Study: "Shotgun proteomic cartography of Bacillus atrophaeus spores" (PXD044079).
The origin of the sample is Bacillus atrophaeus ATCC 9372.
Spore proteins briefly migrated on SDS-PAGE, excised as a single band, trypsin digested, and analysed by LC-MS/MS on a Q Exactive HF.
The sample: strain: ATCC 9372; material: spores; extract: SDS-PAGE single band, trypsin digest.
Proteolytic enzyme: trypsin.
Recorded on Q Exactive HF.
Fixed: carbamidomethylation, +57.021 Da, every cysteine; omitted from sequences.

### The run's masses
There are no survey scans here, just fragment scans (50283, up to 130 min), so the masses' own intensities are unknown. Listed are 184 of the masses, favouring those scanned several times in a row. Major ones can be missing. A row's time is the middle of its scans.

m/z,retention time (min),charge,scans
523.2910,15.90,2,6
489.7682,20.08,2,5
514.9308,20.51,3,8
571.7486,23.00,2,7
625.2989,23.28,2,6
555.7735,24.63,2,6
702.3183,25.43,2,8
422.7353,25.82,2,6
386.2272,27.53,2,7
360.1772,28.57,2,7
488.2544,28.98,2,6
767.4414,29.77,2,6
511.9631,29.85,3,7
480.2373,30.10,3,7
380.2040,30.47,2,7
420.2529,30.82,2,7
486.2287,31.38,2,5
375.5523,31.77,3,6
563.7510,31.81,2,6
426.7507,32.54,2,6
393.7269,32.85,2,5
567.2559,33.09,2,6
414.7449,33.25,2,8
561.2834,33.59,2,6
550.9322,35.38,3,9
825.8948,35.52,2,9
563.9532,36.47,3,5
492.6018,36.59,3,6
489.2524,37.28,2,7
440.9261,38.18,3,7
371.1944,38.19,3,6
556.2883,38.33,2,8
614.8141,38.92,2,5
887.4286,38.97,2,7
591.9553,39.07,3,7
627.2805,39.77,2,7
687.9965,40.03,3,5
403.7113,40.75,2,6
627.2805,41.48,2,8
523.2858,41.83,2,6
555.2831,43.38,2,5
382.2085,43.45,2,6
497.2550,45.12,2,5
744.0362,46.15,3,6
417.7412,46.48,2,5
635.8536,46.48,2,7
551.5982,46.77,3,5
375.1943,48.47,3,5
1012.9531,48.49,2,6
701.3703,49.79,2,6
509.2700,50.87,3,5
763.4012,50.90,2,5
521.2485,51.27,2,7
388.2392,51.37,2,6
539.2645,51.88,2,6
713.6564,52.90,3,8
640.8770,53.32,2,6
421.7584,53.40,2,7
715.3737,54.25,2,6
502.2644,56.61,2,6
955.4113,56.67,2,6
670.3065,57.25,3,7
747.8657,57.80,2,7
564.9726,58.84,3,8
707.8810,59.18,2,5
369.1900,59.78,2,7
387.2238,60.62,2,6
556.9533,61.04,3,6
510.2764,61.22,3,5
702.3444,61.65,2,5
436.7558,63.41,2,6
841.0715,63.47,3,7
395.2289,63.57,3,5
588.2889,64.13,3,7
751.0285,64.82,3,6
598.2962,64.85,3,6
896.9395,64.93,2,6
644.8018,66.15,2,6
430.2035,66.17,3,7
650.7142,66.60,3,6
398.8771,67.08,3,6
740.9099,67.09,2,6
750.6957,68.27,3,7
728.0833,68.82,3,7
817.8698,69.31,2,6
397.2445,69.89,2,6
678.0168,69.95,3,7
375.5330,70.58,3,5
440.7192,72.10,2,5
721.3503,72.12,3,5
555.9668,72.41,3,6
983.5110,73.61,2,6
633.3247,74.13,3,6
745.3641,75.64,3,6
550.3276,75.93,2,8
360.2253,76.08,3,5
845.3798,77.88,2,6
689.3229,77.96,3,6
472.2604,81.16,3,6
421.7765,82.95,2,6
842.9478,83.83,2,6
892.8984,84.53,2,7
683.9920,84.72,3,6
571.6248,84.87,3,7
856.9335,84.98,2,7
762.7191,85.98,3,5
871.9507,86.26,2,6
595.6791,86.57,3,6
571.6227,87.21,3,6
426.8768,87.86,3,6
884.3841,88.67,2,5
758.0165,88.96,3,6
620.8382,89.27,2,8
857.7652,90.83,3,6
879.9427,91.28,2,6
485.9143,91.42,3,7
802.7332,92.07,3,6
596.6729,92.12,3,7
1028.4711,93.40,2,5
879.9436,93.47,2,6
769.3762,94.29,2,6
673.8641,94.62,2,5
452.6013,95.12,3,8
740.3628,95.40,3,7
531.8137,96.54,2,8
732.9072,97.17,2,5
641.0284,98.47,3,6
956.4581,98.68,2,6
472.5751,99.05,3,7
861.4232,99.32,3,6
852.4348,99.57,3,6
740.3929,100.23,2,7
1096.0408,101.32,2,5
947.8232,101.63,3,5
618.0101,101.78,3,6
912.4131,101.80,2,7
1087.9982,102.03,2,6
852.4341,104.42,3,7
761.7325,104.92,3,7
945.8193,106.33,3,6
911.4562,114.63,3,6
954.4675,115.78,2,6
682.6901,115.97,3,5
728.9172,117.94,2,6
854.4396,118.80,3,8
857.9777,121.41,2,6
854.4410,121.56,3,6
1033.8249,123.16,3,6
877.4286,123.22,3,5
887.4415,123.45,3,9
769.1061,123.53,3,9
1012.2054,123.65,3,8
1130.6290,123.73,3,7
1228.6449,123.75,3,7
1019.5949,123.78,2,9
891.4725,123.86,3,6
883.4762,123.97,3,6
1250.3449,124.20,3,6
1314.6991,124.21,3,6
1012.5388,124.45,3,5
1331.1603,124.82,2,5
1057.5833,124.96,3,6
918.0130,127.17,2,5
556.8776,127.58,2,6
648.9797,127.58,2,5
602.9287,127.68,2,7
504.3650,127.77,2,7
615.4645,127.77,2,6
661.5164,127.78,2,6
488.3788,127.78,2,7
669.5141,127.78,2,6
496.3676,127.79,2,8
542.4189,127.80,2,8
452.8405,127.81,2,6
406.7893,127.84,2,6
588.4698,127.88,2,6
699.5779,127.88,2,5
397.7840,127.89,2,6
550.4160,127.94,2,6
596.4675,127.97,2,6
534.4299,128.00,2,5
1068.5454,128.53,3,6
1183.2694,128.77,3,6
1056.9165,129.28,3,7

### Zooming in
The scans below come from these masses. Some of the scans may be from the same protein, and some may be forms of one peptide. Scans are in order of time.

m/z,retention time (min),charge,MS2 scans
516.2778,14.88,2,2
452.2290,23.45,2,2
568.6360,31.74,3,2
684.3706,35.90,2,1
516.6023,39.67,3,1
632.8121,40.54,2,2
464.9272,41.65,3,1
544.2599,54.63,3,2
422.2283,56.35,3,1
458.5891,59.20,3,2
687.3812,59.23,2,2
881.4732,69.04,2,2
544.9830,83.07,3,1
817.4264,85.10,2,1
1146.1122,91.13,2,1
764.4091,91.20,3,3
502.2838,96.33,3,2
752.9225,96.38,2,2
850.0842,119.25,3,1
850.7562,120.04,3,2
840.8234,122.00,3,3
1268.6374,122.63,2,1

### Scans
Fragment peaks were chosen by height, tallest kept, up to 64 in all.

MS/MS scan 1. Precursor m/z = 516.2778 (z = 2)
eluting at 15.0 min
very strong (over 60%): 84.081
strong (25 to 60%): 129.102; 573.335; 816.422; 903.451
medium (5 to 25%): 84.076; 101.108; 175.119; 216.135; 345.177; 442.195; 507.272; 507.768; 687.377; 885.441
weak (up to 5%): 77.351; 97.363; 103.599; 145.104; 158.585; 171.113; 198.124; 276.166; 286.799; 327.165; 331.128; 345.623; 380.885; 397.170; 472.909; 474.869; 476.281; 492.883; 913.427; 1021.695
Candidates, best first: {"KSENPSITR": 0.99}
Source protein: ATP-dependent Clp protease ATP-binding subunit ClpX (clpX, A0ABM5LZN5)
Peak assignments:
- imm K-NH3, 84.081
- a1, 101.108
- y1, 175.119
- b2-H2O, 198.124
- b2, 216.135
- y2, 276.166
- b3-H2O, 327.165
- b3, 345.177
- b4-NH3, 442.195
- y4, 476.281
- parent-H2O++, 507.272
- parent-NH3++, 507.768
- y5, 573.335
- y6, 687.377
- y7, 816.422
- y8-H2O, 885.441
- y8, 903.451

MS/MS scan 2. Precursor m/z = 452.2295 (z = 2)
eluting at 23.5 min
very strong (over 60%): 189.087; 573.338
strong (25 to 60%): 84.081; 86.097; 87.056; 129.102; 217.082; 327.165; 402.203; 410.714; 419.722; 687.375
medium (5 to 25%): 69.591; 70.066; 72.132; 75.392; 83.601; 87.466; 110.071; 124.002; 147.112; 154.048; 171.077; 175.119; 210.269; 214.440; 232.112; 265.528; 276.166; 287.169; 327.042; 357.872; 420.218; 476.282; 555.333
Relative to scan 1, the neutral mass is about 128.10 Da lighter. Recurring here: scan 1's y1, y2, y4, y5 and y6. Moved by the same mass: scan 1's b3 to 217.082 (b2 here).
Candidates, best first: {"SENPSITR": 0.99}
Source protein: ATP-dependent Clp protease ATP-binding subunit ClpX (clpX, A0ABM5LZN5)
Peak assignments:
- imm P, 70.066
- imm L/I, 86.097
- imm N, 87.056
- y1, 175.119
- a2, 189.087
- b2, 217.082
- y2, 276.166
- y5++, 287.169
- y4, 476.282
- y5, 573.338
- y6, 687.375

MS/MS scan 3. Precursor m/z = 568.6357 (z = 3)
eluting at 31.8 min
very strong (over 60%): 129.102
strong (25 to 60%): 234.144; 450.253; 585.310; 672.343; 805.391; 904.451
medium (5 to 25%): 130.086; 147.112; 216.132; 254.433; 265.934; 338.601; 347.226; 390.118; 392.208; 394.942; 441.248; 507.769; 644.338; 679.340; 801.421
Candidates, best first: {"RINSNSKVDDVELSK": 0.99}
Source protein: ATP-dependent Clp protease ATP-binding subunit ClpX (clpX, A0ABM5LZN5)
Peak assignments:
- y1-H2O, 129.102
- y1-NH3, 130.086
- y1, 147.112
- y2-H2O, 216.132
- y2, 234.144
- y3, 347.226
- b7-NH3++, 392.208
- b8-H2O++, 441.248
- b8++, 450.253
- b9++, 507.769
- b5, 585.310
- b6, 672.343
- b12++, 679.340
- y7, 805.391
- y8, 904.451

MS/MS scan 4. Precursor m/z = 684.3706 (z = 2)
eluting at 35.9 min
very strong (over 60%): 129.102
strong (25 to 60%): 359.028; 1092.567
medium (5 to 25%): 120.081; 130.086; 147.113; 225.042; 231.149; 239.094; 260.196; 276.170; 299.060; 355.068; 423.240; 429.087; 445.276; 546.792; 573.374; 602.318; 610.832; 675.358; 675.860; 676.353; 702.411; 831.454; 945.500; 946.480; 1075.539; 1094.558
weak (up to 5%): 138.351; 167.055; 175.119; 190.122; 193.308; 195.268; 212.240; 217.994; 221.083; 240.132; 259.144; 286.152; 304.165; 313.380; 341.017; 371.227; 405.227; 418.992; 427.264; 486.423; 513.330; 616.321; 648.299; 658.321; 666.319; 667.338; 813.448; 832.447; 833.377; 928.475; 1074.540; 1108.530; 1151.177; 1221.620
Candidates, best first: {"FKFNEEKGQLK": 0.99}
Source protein: ATP-dependent Clp protease ATP-binding subunit ClpX (clpX, A0ABM5LZN5)
Peak assignments:
- imm F, 120.081
- y1-H2O, 129.102
- y1-NH3, 130.086
- y1, 147.113
- b2-NH3, 259.144
- y2, 260.196
- b2, 276.170
- y3-NH3, 371.227
- b3-H2O, 405.227
- b3, 423.240
- y4-H2O, 427.264
- y4, 445.276
- y9++, 546.792
- y5, 573.374
- b10-H2O++, 602.318
- y10++, 610.832
- b5, 666.319
- parent-H2O++, 675.358
- parent-NH3++, 675.860
- y6, 702.411
- y7-H2O, 813.448
- y7, 831.454
- y8-NH3, 928.475
- y8, 945.500
- y9-H2O, 1074.540
- y9-NH3, 1075.539
- y9, 1092.567
- b9, 1108.530
- b10, 1221.620

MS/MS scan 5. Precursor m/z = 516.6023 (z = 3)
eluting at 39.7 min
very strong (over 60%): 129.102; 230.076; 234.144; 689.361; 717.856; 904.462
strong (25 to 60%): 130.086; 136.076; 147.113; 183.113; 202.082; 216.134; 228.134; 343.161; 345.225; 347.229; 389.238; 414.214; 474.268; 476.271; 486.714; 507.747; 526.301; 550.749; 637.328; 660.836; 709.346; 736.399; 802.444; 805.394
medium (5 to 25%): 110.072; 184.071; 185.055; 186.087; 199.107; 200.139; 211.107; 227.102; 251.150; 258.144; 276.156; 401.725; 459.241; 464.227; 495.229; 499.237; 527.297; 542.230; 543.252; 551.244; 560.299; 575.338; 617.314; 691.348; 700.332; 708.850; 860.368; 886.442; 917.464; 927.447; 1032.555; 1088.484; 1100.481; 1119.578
Compared with scan 3, this peptide measures about 156.10 Da lighter. The peaks in common include that scan's y1, y2, y3, y7 and y8.
Candidates, best first: {"INSNSKVDDVELSK": 0.99}
Source protein: ATP-dependent Clp protease ATP-binding subunit ClpX (clpX, A0ABM5LZN5)
Peak assignments:
- y1-H2O, 129.102
- y1-NH3, 130.086
- y1, 147.113
- a2, 200.139
- b2-NH3, 211.107
- y2-H2O, 216.134
- b2, 228.134
- y2, 234.144
- y3, 347.229
- y4-NH3, 459.241
- y4, 476.271
- y10++, 560.299
- y5, 575.338
- y11++, 617.314
- y12++, 660.836
- y13-H2O++, 708.850
- y13-NH3++, 709.346
- y13++, 717.856
- y7, 805.394
- y8-H2O, 886.442
- y8, 904.462
- y9, 1032.555
- y10, 1119.578
Probable co-eluting peptide: NDLYHIEK [z=2] - b2 230.076, y2 276.156, b3 343.161, y3 389.238, y4 526.301, y5 689.361, y6 802.444

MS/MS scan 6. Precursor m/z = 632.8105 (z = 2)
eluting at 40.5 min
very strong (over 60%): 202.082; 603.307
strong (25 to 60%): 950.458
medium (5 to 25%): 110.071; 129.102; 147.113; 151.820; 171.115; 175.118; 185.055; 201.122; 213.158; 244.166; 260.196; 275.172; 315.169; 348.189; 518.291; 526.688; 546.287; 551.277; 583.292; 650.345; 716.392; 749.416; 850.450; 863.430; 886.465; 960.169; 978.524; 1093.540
Candidates, best first: {"SNISM[Oxidation]IGPTGSGK": 0.90}
Source protein: ATP-dependent Clp protease ATP-binding subunit ClpX (clpX, A0ABM5LZN5)
Peak assignments:
- y1-H2O, 129.102
- y1, 147.113
- b2-NH3, 185.055
- internal IS, 201.122
- b2, 202.082
- b3, 315.169
- y4, 348.189
- y6, 546.287
- y7, 603.307
- y8, 716.392
- y9, 863.430
- y10-CH4SO, 886.465
- y10, 950.458

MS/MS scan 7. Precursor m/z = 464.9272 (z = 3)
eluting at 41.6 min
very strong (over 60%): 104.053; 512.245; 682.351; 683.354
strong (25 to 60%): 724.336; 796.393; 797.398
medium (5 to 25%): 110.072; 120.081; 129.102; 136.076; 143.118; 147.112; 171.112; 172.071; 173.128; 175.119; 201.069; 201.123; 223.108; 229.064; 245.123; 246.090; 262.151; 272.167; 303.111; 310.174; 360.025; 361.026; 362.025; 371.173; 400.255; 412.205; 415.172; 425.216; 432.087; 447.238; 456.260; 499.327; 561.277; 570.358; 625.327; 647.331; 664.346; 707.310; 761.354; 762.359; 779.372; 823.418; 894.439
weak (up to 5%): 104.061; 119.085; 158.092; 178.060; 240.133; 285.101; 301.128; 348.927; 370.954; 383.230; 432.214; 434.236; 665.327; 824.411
Candidates, best first: {"KSLAVAVYNHYK": 0.99}
Source protein: ATP-dependent Clp protease ATP-binding subunit ClpX (clpX, A0ABM5LZN5)
Peak assignments:
- imm H, 110.072
- y1-H2O, 129.102
- imm Y, 136.076
- y1, 147.112
- y2, 310.174
- b4-NH3, 383.230
- b4, 400.255
- y6++, 412.205
- y3, 447.238
- b5, 499.327
- y4, 561.277
- b6, 570.358
- y5-NH3, 707.310
- y5, 724.336
- y6, 823.418
- y7, 894.439
Probable co-eluting peptide: MNGLSYSR [z=2] - y1 175.119, b2 246.090, y2 262.151, b3 303.111, y3 425.216, y4 512.245, y5 625.327, y6 682.351, y7 796.393

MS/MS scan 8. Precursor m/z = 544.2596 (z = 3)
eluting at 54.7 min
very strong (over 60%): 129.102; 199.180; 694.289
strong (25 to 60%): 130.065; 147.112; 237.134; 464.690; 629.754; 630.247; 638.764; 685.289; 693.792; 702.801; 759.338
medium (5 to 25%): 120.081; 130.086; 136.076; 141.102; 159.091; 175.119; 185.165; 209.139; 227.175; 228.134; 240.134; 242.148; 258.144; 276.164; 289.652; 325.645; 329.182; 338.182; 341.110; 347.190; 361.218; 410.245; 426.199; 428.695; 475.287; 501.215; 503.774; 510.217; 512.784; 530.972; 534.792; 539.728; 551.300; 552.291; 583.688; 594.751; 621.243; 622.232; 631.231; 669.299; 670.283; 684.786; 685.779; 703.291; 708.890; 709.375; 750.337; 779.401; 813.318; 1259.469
Candidates, best first: {"LIQAADYDVEKAEK and a calcium ion in place of two protons (+37.947 Da), position not fixed by the fragments": 0.90}
Source protein: ATP-dependent Clp protease ATP-binding subunit ClpX (clpX, A0ABM5LZN5)
Peak assignments:
- y1-H2O, 129.102
- y1-NH3, 130.086
- imm Y, 136.076
- y1, 147.112
- a2, 199.180
- b2, 227.175
- internal IQ, 242.148
- y2-H2O, 258.144
- y3-H2O, 329.182
- y3, 347.190
- y7++, 428.695
- y4, 475.287
- y8-H2O++, 501.215
- y8++, 510.217
- y10-NH3++, 594.751
- y11-H2O++, 629.754
- y11-NH3++, 630.247
- y11++, 638.764
- b12-H2O++, 669.299
- y12-H2O++, 693.792
- y12-NH3++, 694.289
- y12++, 702.801
- y13-H2O++, 750.337
- y13++, 759.338

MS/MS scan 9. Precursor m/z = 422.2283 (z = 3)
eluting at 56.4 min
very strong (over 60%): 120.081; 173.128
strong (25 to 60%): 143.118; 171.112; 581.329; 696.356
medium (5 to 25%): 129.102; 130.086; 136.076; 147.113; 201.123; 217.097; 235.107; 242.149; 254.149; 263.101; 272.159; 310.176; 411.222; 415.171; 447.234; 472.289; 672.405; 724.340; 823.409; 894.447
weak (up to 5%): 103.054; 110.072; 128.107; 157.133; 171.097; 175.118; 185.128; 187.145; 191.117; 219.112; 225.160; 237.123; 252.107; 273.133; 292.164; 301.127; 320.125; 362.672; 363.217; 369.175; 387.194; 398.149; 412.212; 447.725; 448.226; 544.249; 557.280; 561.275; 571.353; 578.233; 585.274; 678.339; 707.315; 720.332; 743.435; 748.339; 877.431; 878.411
Against scan 7, this peptide measures about 128.10 Da lighter. The peaks in common include scan 7's y1, y2, y3, y4, y5, y6, y6++ and y7. Shifted by that mass: scan 7's b4 to 272.159 (b3 here).
Candidates, best first: {"SLAVAVYNHYK": 0.99}
Source protein: ATP-dependent Clp protease ATP-binding subunit ClpX (clpX, A0ABM5LZN5)
Peak assignments:
- imm H, 110.072
- y1-H2O, 129.102
- y1-NH3, 130.086
- imm Y, 136.076
- y1, 147.113
- a2, 173.128
- b2, 201.123
- internal AVA, 242.149
- b3-H2O, 254.149
- b3, 272.159
- y2-H2O, 292.164
- y2, 310.176
- y5++, 362.672
- y6++, 412.212
- internal YNH, 415.171
- y3, 447.234
- y7++, 447.725
- y7++ M+1, 448.226
- y4-NH3, 544.249
- y4, 561.275
- internal YNHY, 578.233
- y5-NH3, 707.315
- y5, 724.340
- y6, 823.409
- y7, 894.447

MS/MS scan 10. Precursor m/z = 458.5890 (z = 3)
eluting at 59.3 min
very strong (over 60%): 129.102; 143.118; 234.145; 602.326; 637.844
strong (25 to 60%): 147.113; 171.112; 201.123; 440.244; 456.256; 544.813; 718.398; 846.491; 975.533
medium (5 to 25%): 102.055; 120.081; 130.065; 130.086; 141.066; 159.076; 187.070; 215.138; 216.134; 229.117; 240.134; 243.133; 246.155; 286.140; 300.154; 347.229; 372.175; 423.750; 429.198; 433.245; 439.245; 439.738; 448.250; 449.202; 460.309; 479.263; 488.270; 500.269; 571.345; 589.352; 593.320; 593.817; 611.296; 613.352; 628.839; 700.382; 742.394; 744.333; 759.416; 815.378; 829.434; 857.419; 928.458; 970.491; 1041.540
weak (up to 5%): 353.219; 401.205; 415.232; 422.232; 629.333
Candidates, best first: {"VADLEKEELLSK": 0.99}
Source protein: ATP-dependent Clp protease ATP-binding subunit ClpX (clpX, A0ABM5LZN5)
Peak assignments:
- imm E, 102.055
- y1-H2O, 129.102
- y1-NH3, 130.086
- a2, 143.118
- y1, 147.113
- internal AD-CO, 159.076
- b2, 171.112
- internal AD, 187.070
- internal LS, 201.123
- internal LE-CO, 215.138
- y2-H2O, 216.134
- internal DL, 229.117
- y2, 234.145
- internal LE, 243.133
- b3, 286.140
- internal ADL, 300.154
- y3, 347.229
- internal EEL, 372.175
- y7-NH3++, 415.232
- y7++, 423.750
- internal ADLE, 429.198
- y4, 460.309
- y8-H2O++, 479.263
- y8++, 488.270
- internal LEKE, 500.269
- y9++, 544.813
- y5-H2O, 571.345
- y5, 589.352
- y10-H2O++, 593.320
- y10-NH3++, 593.817
- y10++, 602.326
- y11-H2O++, 628.839
- y11-NH3++, 629.333
- y11++, 637.844
- y6-H2O, 700.382
- y6, 718.398
- y7, 846.491
- y8, 975.533

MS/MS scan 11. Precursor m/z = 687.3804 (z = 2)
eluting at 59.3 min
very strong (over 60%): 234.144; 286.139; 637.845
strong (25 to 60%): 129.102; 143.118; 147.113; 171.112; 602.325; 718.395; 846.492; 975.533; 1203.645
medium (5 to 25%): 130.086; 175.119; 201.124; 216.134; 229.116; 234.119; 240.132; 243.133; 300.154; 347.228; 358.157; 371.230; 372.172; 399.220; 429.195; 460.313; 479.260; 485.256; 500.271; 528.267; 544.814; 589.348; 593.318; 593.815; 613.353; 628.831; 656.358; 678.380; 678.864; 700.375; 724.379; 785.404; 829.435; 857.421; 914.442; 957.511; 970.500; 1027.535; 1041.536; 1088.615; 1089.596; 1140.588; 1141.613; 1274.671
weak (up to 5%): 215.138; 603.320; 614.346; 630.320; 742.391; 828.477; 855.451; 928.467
The same neutral mass as scan 10, in a different charge state and at about the same time. Recurring here: scan 10's y4, y5, y6, y7, y8, y9++, y10++ and y11++.
Candidates, best first: {"VADLEKEELLSK": 0.99}
Source protein: ATP-dependent Clp protease ATP-binding subunit ClpX (clpX, A0ABM5LZN5)
Peak assignments:
- y1-H2O, 129.102
- y1-NH3, 130.086
- a2, 143.118
- y1, 147.113
- b2, 171.112
- internal LS, 201.124
- internal LE-CO, 215.138
- y2-H2O, 216.134
- internal DL, 229.116
- y2, 234.144
- internal LE, 243.133
- b3, 286.139
- internal ADL, 300.154
- y3, 347.228
- a4, 371.230
- b4, 399.220
- internal ADLE, 429.195
- y4, 460.313
- y8-H2O++, 479.260
- internal EELL, 485.256
- a5, 500.271
- b5, 528.267
- y9++, 544.814
- y5, 589.348
- y10-H2O++, 593.318
- y10-NH3++, 593.815
- y10++, 602.325
- y11-H2O++, 628.831
- y11++, 637.845
- b6, 656.358
- parent-H2O++, 678.380
- parent-NH3++, 678.864
- y6, 718.395
- b7, 785.404
- y7-H2O, 828.477
- y7, 846.492
- b8, 914.442
- y8-H2O, 957.511
- y8, 975.533
- b9, 1027.535
- y9, 1088.615
- y10, 1203.645
- y11, 1274.671

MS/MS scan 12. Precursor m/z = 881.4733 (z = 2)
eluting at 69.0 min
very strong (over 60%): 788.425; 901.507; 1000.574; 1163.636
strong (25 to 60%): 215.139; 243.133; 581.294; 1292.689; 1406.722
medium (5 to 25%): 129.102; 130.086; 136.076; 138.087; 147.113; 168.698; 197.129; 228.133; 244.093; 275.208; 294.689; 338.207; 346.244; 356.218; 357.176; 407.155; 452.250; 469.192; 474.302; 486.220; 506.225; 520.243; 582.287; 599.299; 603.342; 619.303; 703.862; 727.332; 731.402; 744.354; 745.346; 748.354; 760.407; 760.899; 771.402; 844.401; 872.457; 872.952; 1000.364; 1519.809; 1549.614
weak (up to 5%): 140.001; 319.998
Candidates, best first: {"EILNEYVIGQEQAKK": 0.99}
Source protein: ATP-dependent Clp protease ATP-binding subunit ClpX (clpX, A0ABM5LZN5)
Peak assignments:
- y1-H2O, 129.102
- y1-NH3, 130.086
- imm Y, 136.076
- y1, 147.113
- a2, 215.139
- internal LN, 228.133
- b2, 243.133
- internal NE, 244.093
- y2, 275.208
- b3-H2O, 338.207
- y3, 346.244
- b3, 356.218
- internal LNE, 357.176
- internal NEY, 407.155
- b4-H2O, 452.250
- y4, 474.302
- internal NEYV, 506.225
- b5-H2O, 581.294
- b5, 599.299
- y5, 603.342
- y12++, 703.862
- y6, 731.402
- b6-H2O, 744.354
- b6-NH3, 745.346
- y13++, 760.407
- y7-NH3, 771.402
- y7, 788.425
- b7-NH3, 844.401
- parent-H2O++, 872.457
- parent-NH3++, 872.952
- y8, 901.507
- y9, 1000.574
- y10, 1163.636
- y11, 1292.689
- y12, 1406.722
- y13, 1519.809

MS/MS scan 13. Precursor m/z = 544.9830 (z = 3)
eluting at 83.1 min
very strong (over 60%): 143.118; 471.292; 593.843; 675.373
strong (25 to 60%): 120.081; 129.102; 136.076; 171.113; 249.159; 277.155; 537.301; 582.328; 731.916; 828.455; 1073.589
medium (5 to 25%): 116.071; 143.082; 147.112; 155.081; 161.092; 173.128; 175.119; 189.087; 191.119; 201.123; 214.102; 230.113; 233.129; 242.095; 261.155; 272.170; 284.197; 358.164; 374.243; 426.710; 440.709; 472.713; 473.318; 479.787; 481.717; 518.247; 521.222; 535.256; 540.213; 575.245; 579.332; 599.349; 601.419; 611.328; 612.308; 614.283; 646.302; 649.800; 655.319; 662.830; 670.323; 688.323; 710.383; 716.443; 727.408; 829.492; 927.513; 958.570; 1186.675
Candidates, best first: {"GIIYIDEIDKVARK": 0.99}
Source protein: ATP-dependent Clp protease ATP-binding subunit ClpX (clpX, A0ABM5LZN5)
Peak assignments:
- y1-H2O, 129.102
- imm Y, 136.076
- a2, 143.118
- y1, 147.112
- b2, 171.113
- internal IY-CO, 249.159
- internal IY, 277.155
- b3, 284.197
- internal IDE, 358.164
- y4, 473.318
- y8++, 479.787
- internal YIDE, 521.222
- y9++, 537.301
- y10++, 593.843
- y5, 601.419
- b6, 675.373
- y6, 716.443
- y12++, 731.916
- y8, 958.570
- y9, 1073.589
- y10, 1186.675
Probable co-eluting peptide: STGPYSLVTQQPLGGK [z=3] - b2 189.087, y3 261.155, y5 471.292, y6 599.349, y7 727.408, y8 828.455

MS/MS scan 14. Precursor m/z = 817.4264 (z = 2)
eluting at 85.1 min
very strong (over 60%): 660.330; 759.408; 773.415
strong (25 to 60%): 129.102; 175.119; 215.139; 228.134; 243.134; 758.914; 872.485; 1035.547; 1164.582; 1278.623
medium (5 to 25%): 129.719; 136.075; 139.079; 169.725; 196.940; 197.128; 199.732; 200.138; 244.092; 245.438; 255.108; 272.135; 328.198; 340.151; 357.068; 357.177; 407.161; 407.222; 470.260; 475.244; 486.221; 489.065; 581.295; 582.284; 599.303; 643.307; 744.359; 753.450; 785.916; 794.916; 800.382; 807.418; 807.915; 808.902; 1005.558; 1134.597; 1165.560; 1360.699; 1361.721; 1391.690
Compared with scan 12, this peptide measures about 128.09 Da lighter. Shared peaks include that scan's b2 and b5. Moved by the same mass: that scan's y5 to 475.244 (y4 here), y7 to 660.330 (y6 here), y8 to 773.415 (y7 here), y9 to 872.485 (y8 here), y10 to 1035.547 (y9 here).
Candidates, best first: {"EILNEYVIGQEQAK": 0.99}
Source protein: ATP-dependent Clp protease ATP-binding subunit ClpX (clpX, A0ABM5LZN5)
Peak assignments:
- y1-H2O, 129.102
- imm Y, 136.075
- y2-H2O, 200.138
- a2, 215.139
- internal LN, 228.134
- b2, 243.134
- internal NE, 244.092
- y3-H2O, 328.198
- internal LNE, 357.177
- b4, 470.260
- y4, 475.244
- b5-H2O, 581.295
- b5-NH3, 582.284
- b5, 599.303
- y6-NH3, 643.307
- y6, 660.330
- b6-H2O, 744.359
- y7, 773.415
- parent-NH3++, 808.902
- y8, 872.485
- y9, 1035.547
- y10, 1164.582
- y11, 1278.623
- y12, 1391.690

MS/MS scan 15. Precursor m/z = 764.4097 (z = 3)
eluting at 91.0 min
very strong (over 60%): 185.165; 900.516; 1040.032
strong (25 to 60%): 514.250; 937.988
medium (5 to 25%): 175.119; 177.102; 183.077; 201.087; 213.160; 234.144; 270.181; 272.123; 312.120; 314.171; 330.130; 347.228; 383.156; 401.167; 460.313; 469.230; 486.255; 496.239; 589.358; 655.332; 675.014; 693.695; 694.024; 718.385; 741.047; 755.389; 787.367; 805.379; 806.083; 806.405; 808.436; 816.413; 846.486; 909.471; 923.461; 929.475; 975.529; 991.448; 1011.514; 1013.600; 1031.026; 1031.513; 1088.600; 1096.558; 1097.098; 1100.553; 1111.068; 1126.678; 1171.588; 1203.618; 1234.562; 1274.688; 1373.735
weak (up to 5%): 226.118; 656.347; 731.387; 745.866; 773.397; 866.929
Against scan 11, this peptide measures about 917.46 Da heavier. Shared peaks include scan 11's y3, y4, y5, y6, y7, y8, y9 and y11. Shifted by that mass, divided by the ion's charge: scan 11's b3 to 1203.618 (b12 here), y11++ to 1096.558 (y20++ here).
Candidates, best first: {"VIGFGSDNKVADLEKEELLSK": 0.99}
Source protein: ATP-dependent Clp protease ATP-binding subunit ClpX (clpX, A0ABM5LZN5)
Peak assignments:
- a2, 185.165
- b2, 213.160
- y2, 234.144
- b3, 270.181
- y3, 347.228
- y4, 460.313
- internal DLEK, 486.255
- y5, 589.358
- y19+++, 693.695
- y19+++ M+1, 694.024
- y6, 718.385
- y20+++, 731.387
- y14++, 808.436
- y7, 846.486
- y16++, 909.471
- y17-NH3++, 929.475
- y17++, 937.988
- y8, 975.529
- y18++, 1011.514
- y19-H2O++, 1031.026
- y19-NH3++, 1031.513
- y19++, 1040.032
- y9, 1088.600
- y20++, 1096.558
- b12, 1203.618
- y11, 1274.688
- y12, 1373.735
Probable co-eluting peptide: EAEALIPNVTTAAVK [z=2] - b2 201.087, b3 330.130, b4 401.167, b5 514.250, y9 900.516, y10 1013.600, y11 1126.678

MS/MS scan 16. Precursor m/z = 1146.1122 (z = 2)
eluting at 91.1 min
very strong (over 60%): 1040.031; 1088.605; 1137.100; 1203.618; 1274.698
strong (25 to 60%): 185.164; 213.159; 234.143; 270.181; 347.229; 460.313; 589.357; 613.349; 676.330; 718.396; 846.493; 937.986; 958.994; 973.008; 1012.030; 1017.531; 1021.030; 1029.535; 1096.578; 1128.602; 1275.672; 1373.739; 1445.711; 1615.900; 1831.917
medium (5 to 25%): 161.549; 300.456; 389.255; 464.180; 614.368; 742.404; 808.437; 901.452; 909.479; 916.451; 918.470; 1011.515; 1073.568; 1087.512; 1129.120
Same neutral mass as scan 15, in a different charge state and at about the same time. Recurring here: scan 15's y11, y12, y14++, y16++, y17++, y18++, y19++ and y20++.
Candidates, best first: {"VIGFGSDNKVADLEKEELLSK": 0.99}
Source protein: ATP-dependent Clp protease ATP-binding subunit ClpX (clpX, A0ABM5LZN5)
Peak assignments:
- a2, 185.164
- b2, 213.159
- y2, 234.143
- b3, 270.181
- y3, 347.229
- y4, 460.313
- y5, 589.357
- b7, 676.330
- y6, 718.396
- y14++, 808.437
- y7, 846.493
- b9-NH3, 901.452
- y16++, 909.479
- b17++, 916.451
- b9, 918.470
- y17++, 937.986
- b18++, 973.008
- y18++, 1011.515
- b10, 1017.531
- b19-NH3++, 1021.030
- b19++, 1029.535
- y19++, 1040.031
- y9, 1088.605
- y20++, 1096.578
- parent-H2O++, 1137.100
- b12, 1203.618
- y11, 1274.698
- y12, 1373.739
- b14, 1445.711
- y14, 1615.900
- b17, 1831.917

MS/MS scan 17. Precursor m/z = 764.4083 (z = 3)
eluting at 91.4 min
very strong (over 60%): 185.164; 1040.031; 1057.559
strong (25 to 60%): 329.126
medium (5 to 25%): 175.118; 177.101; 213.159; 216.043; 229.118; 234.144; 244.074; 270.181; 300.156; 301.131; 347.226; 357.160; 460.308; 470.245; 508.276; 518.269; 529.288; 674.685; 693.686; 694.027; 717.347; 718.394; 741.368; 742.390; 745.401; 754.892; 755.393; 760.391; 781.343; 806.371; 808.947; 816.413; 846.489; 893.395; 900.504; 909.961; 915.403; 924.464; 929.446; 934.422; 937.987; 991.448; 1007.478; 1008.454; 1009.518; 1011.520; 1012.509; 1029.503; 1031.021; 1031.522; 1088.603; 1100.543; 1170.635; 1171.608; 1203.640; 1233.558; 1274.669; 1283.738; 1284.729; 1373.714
Same precursor as scan 15 and at about the same time. Recurring here: that scan's y6, y7, y9, y11, y17++, y18++, y19++ and y19+++.
Candidates, best first: {"VIGFGSDNKVADLEKEELLSK": 0.99}
Source protein: ATP-dependent Clp protease ATP-binding subunit ClpX (clpX, A0ABM5LZN5)
Peak assignments:
- a2, 185.164
- b2, 213.159
- y2, 234.144
- b3, 270.181
- internal ADL, 300.156
- y3, 347.226
- y4, 460.308
- y18+++, 674.685
- y19+++, 693.686
- y19+++ M+1, 694.027
- y6, 718.394
- y7, 846.489
- y17++, 937.987
- y18++, 1011.520
- y19-H2O++, 1031.021
- y19-NH3++, 1031.522
- y19++, 1040.031
- y9, 1088.603
- y10, 1203.640
- y11, 1274.669

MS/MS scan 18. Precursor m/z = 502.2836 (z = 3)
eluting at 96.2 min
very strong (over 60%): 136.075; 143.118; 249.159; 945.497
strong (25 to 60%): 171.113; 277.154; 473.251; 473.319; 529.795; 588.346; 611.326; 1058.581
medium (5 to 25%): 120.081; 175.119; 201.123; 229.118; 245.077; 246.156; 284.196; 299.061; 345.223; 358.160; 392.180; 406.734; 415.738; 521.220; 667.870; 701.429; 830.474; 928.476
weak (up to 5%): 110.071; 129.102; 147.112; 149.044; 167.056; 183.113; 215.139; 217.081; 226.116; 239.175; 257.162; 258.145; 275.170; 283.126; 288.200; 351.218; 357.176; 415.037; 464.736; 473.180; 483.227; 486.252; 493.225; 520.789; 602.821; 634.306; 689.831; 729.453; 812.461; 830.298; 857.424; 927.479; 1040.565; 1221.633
Against scan 13, the neutral mass is about 128.10 Da lighter. The peaks in common include that scan's b2 and b3. Moved by the same mass, divided by the ion's charge: scan 13's y4 to 345.223 (y3 here), y5 to 473.319 (y4 here), y6 to 588.346 (y5 here), y8 to 830.474 (y7 here), y8++ to 415.738 (y7++ here).
Candidates, best first: {"GIIYIDEIDKVAR": 0.99}
Source protein: ATP-dependent Clp protease ATP-binding subunit ClpX (clpX, A0ABM5LZN5)
Peak assignments:
- imm Y, 136.075
- a2, 143.118
- b2, 171.113
- y1, 175.119
- internal ID-CO, 201.123
- internal DE-CO, 217.081
- internal ID, 229.118
- internal DE, 245.077
- y2, 246.156
- internal IY-CO, 249.159
- internal IY, 277.154
- b3, 284.196
- y3, 345.223
- y6++, 351.218
- internal IDE, 358.160
- internal YID, 392.180
- y7-H2O++, 406.734
- y7++, 415.738
- y8-NH3++, 464.736
- y8++, 473.251
- y4, 473.319
- internal EIDK, 486.252
- y9-H2O++, 520.789
- internal YIDE, 521.220
- y9++, 529.795
- y5, 588.346
- y10++, 611.326
- y11++, 667.870
- y6, 701.429
- y7-H2O, 812.461
- y7, 830.474
- y8-H2O, 927.479
- y8-NH3, 928.476
- y8, 945.497
- y9-H2O, 1040.565
- y9, 1058.581

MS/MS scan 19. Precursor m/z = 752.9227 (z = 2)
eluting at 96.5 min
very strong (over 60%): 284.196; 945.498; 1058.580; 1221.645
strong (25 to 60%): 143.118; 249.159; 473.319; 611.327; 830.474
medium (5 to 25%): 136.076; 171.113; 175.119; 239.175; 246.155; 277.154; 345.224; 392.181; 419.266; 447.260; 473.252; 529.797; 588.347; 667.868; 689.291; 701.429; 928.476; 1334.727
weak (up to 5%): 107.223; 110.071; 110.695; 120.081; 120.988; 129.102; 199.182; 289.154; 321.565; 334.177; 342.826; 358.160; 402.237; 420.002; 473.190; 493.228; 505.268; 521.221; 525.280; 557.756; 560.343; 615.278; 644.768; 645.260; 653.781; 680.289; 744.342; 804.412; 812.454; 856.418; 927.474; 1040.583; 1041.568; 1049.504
The same neutral mass as scan 18, in a different charge state and at about the same time. Shared peaks include that scan's y6, y7, y8, y8++, y9, y9++, y10++ and y11++.
Candidates, best first: {"GIIYIDEIDKVAR": 0.99}
Source protein: ATP-dependent Clp protease ATP-binding subunit ClpX (clpX, A0ABM5LZN5)
Peak assignments:
- imm Y, 136.076
- a2, 143.118
- b2, 171.113
- y1, 175.119
- y2, 246.155
- internal IY-CO, 249.159
- internal IY, 277.154
- b3, 284.196
- y3, 345.224
- internal IDE, 358.160
- internal YID, 392.181
- a4, 419.266
- b4, 447.260
- internal DEID, 473.190
- y8++, 473.252
- y4, 473.319
- internal IYID, 505.268
- internal YIDE, 521.221
- y9++, 529.797
- b5, 560.343
- y5, 588.347
- y10++, 611.327
- y11++, 667.868
- y6, 701.429
- b7, 804.412
- y7-H2O, 812.454
- y7, 830.474
- y8-NH3, 928.476
- y8, 945.498
- y9, 1058.580
- y10, 1221.645
- y11, 1334.727

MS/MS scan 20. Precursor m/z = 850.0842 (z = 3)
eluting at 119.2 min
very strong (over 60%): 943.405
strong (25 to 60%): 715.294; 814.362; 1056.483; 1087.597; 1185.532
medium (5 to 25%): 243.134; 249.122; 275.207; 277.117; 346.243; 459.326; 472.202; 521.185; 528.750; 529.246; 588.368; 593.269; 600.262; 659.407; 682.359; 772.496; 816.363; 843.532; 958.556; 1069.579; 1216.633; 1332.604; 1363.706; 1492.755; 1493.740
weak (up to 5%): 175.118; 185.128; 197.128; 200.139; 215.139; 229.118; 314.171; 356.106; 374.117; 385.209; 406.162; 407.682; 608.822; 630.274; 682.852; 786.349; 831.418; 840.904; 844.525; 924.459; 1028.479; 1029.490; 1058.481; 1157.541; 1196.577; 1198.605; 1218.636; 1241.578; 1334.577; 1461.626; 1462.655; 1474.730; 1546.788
Candidates, best first: {"M[Oxidation]LELD[Dehydrated]DVELEFEEDALAEIAKK": 0.40, "M[Oxidation]LE[Dehydrated]LDDVELEFEEDALAEIAKK": 0.30, "M[Oxidation]LELDD[Dehydrated]VELEFEEDALAEIAKK": 0.15}
Too few site-determining ions to place the modification firmly.
Source protein: ATP-dependent Clp protease ATP-binding subunit ClpX (clpX, A0ABM5LZN5)
Peak assignments, assuming the first:
- internal AL, 185.128
- b2-CH4SO, 197.128
- internal AK, 200.139
- internal LE-CO, 215.139
- internal VE, 229.118
- internal LE, 243.134
- internal EF-CO, 249.122
- y2, 275.207
- internal EF, 277.117
- internal LAE, 314.171
- y3, 346.243
- internal EED-H2O, 356.106
- internal EED, 374.117
- internal ALAE, 385.209
- internal EFE, 406.162
- y4, 459.326
- internal FEED, 521.185
- y5, 588.368
- b5, 600.262
- y11++, 608.822
- y6, 659.407
- y12++, 682.359
- b6, 715.294
- y7, 772.496
- b7, 814.362
- y8, 843.532
- b8, 943.405
- y9, 958.556
- b9, 1056.483
- y10-H2O, 1069.579
- y10, 1087.597
- a10, 1157.541
- b10, 1185.532
- y11, 1216.633
- b11, 1332.604
- y12, 1363.706
- b12, 1461.626
- y13-H2O, 1474.730
- y13, 1492.755

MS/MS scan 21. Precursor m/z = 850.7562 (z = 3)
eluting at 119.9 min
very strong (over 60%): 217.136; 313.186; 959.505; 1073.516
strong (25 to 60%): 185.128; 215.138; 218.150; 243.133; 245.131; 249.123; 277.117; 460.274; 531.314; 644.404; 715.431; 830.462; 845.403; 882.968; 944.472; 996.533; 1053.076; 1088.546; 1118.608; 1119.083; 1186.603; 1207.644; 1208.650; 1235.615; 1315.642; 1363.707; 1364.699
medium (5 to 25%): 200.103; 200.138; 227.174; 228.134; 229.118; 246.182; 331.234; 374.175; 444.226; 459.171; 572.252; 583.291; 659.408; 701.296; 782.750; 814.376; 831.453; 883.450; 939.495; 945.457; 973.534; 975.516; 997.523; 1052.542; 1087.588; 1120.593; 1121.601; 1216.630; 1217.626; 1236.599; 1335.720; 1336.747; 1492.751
Candidates, best first: {"KMLELDDVELEFEEDALAEIAK": 0.99}
Source protein: ATP-dependent Clp protease ATP-binding subunit ClpX (clpX, A0ABM5LZN5)
Peak assignments:
- y2-H2O, 200.138
- y2, 218.150
- y3, 331.234
- internal MLE, 374.175
- internal DDVE, 459.171
- y4, 460.274
- y5, 531.314
- y6, 644.404
- y7, 715.431
- y8, 830.462
- b7, 845.403
- b8, 944.472
- y9, 959.505
- b9, 1073.516
- y10, 1088.546
- b10, 1186.603
- y11, 1235.615
- b11, 1315.642

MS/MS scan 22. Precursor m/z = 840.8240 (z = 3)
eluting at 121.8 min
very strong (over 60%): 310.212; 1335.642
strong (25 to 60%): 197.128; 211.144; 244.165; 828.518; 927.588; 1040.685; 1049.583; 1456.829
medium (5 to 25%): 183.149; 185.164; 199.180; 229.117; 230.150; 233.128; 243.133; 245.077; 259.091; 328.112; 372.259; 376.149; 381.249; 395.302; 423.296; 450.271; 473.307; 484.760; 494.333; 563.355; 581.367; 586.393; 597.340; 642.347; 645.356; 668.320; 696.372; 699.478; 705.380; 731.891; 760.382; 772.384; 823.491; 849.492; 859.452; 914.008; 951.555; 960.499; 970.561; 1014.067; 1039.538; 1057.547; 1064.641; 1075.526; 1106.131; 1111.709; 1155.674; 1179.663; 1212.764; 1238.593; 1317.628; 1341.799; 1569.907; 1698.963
Candidates, best first: {"LPVIASLEQLDETALVEILTKPK": 0.99}
Source protein: ATP-dependent Clp protease ATP-binding subunit ClpX (clpX, A0ABM5LZN5)
Peak assignments:
- a2, 183.149
- internal PV, 197.128
- b2, 211.144
- internal LD, 229.117
- internal TK, 230.150
- internal LE, 243.133
- y2, 244.165
- internal DE, 245.077
- b3, 310.212
- y3, 372.259
- internal PVIA, 381.249
- a4, 395.302
- b4, 423.296
- y4, 473.307
- b5, 494.333
- b6-H2O, 563.355
- b6, 581.367
- y5, 586.393
- y6, 699.478
- b8, 823.491
- y7, 828.518
- y15++, 849.492
- y16++, 914.008
- y8, 927.588
- b9, 951.555
- y17++, 970.561
- y18++, 1014.067
- y9, 1040.685
- y19++, 1049.583
- b10, 1064.641
- y20++, 1106.131
- y10, 1111.709
- y21++, 1155.674
- b11, 1179.663
- y11, 1212.764
- y12, 1341.799
- y13, 1456.829
- y14, 1569.907

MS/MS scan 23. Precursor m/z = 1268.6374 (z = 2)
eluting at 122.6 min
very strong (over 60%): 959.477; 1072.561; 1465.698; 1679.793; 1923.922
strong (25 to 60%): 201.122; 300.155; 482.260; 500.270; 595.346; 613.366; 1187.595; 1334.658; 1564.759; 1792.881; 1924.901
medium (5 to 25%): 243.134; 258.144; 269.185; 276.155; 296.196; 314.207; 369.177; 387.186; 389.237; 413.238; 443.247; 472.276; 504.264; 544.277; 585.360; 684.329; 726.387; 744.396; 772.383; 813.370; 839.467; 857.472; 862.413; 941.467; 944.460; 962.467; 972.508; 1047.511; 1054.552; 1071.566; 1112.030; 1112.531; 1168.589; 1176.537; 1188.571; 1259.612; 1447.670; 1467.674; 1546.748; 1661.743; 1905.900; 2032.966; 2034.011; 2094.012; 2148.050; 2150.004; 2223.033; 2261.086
Candidates, best first: {"SIIEGIMLDVMFDLPSRDDIEK": 0.99}
Source protein: ATP-dependent Clp protease ATP-binding subunit ClpX (clpX, A0ABM5LZN5)
Peak assignments:
- b2, 201.122
- internal IE, 243.134
- y2-H2O, 258.144
- y2, 276.155
- b3-H2O, 296.196
- internal IEG, 300.155
- b3, 314.207
- y3, 389.237
- internal IIEG, 413.238
- b4, 443.247
- a5, 472.276
- b5-H2O, 482.260
- b5, 500.270
- y4, 504.264
- a6, 585.360
- b6-H2O, 595.346
- b6, 613.366
- internal PSRDDI, 684.329
- b7-H2O, 726.387
- b7, 744.396
- b8-H2O, 839.467
- b8, 857.472
- y7, 862.413
- y8-H2O, 941.467
- y8, 959.477
- y16++, 962.467
- b9, 972.508
- y18++, 1047.511
- y9-H2O, 1054.552
- b10, 1071.566
- y9, 1072.561
- y19++, 1112.030
- y19++ M+1, 1112.531
- y20++, 1168.589
- y10, 1187.595
- parent-H2O++, 1259.612
- y11, 1334.658
- y12-H2O, 1447.670
- y12, 1465.698
- y13-H2O, 1546.748
- y13, 1564.759
- y14, 1679.793
- y15, 1792.881
- y16-H2O, 1905.900
- y16, 1923.922
- y18, 2094.012
- b19, 2148.050
- y19, 2223.033
- b20, 2261.086

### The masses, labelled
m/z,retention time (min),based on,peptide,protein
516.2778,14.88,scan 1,KSENPSITR,clpX
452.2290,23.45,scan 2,SENPSITR,clpX
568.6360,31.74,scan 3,RINSNSKVDDVELSK,clpX
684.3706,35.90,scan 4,FKFNEEKGQLK,clpX
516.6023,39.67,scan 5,INSNSKVDDVELSK,clpX
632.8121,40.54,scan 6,SNISM[Oxidation]IGPTGSGK,clpX
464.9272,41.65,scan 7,KSLAVAVYNHYK,clpX
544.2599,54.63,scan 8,"LIQAADYDVEKAEK and a calcium ion in place of two protons (+37.947 Da), position not fixed by the fragments",clpX
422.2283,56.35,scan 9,SLAVAVYNHYK,clpX
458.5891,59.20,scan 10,VADLEKEELLSK,clpX
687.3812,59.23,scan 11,VADLEKEELLSK,clpX
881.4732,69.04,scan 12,EILNEYVIGQEQAKK,clpX
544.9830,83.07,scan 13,GIIYIDEIDKVARK,clpX
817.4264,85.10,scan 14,EILNEYVIGQEQAK,clpX
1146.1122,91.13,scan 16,VIGFGSDNKVADLEKEELLSK,clpX
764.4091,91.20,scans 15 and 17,VIGFGSDNKVADLEKEELLSK,clpX
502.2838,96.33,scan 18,GIIYIDEIDKVAR,clpX
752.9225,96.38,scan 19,GIIYIDEIDKVAR,clpX
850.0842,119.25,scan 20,M[Oxidation]LELD[Dehydrated]DVELEFEEDALAEIAKK (site uncertain),clpX
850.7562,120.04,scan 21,KMLELDDVELEFEEDALAEIAK,clpX
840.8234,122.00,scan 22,LPVIASLEQLDETALVEILTKPK,clpX
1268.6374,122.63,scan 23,SIIEGIMLDVMFDLPSRDDIEK,clpX

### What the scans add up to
- Scans 1, 2, 3, 4, 5, 6, 7, 8, 9, 10, 11, 12, 13, 14, 15, 16, 17, 18, 19, 20, 21, 22 and 23: 19 peptides of ATP-dependent Clp protease ATP-binding subunit ClpX (clpX, A0ABM5LZN5). These scans cover residues 2-12, 69-122, 162-197, 263-283, 302-324, 333-355 and 368-389 of its 420 residues.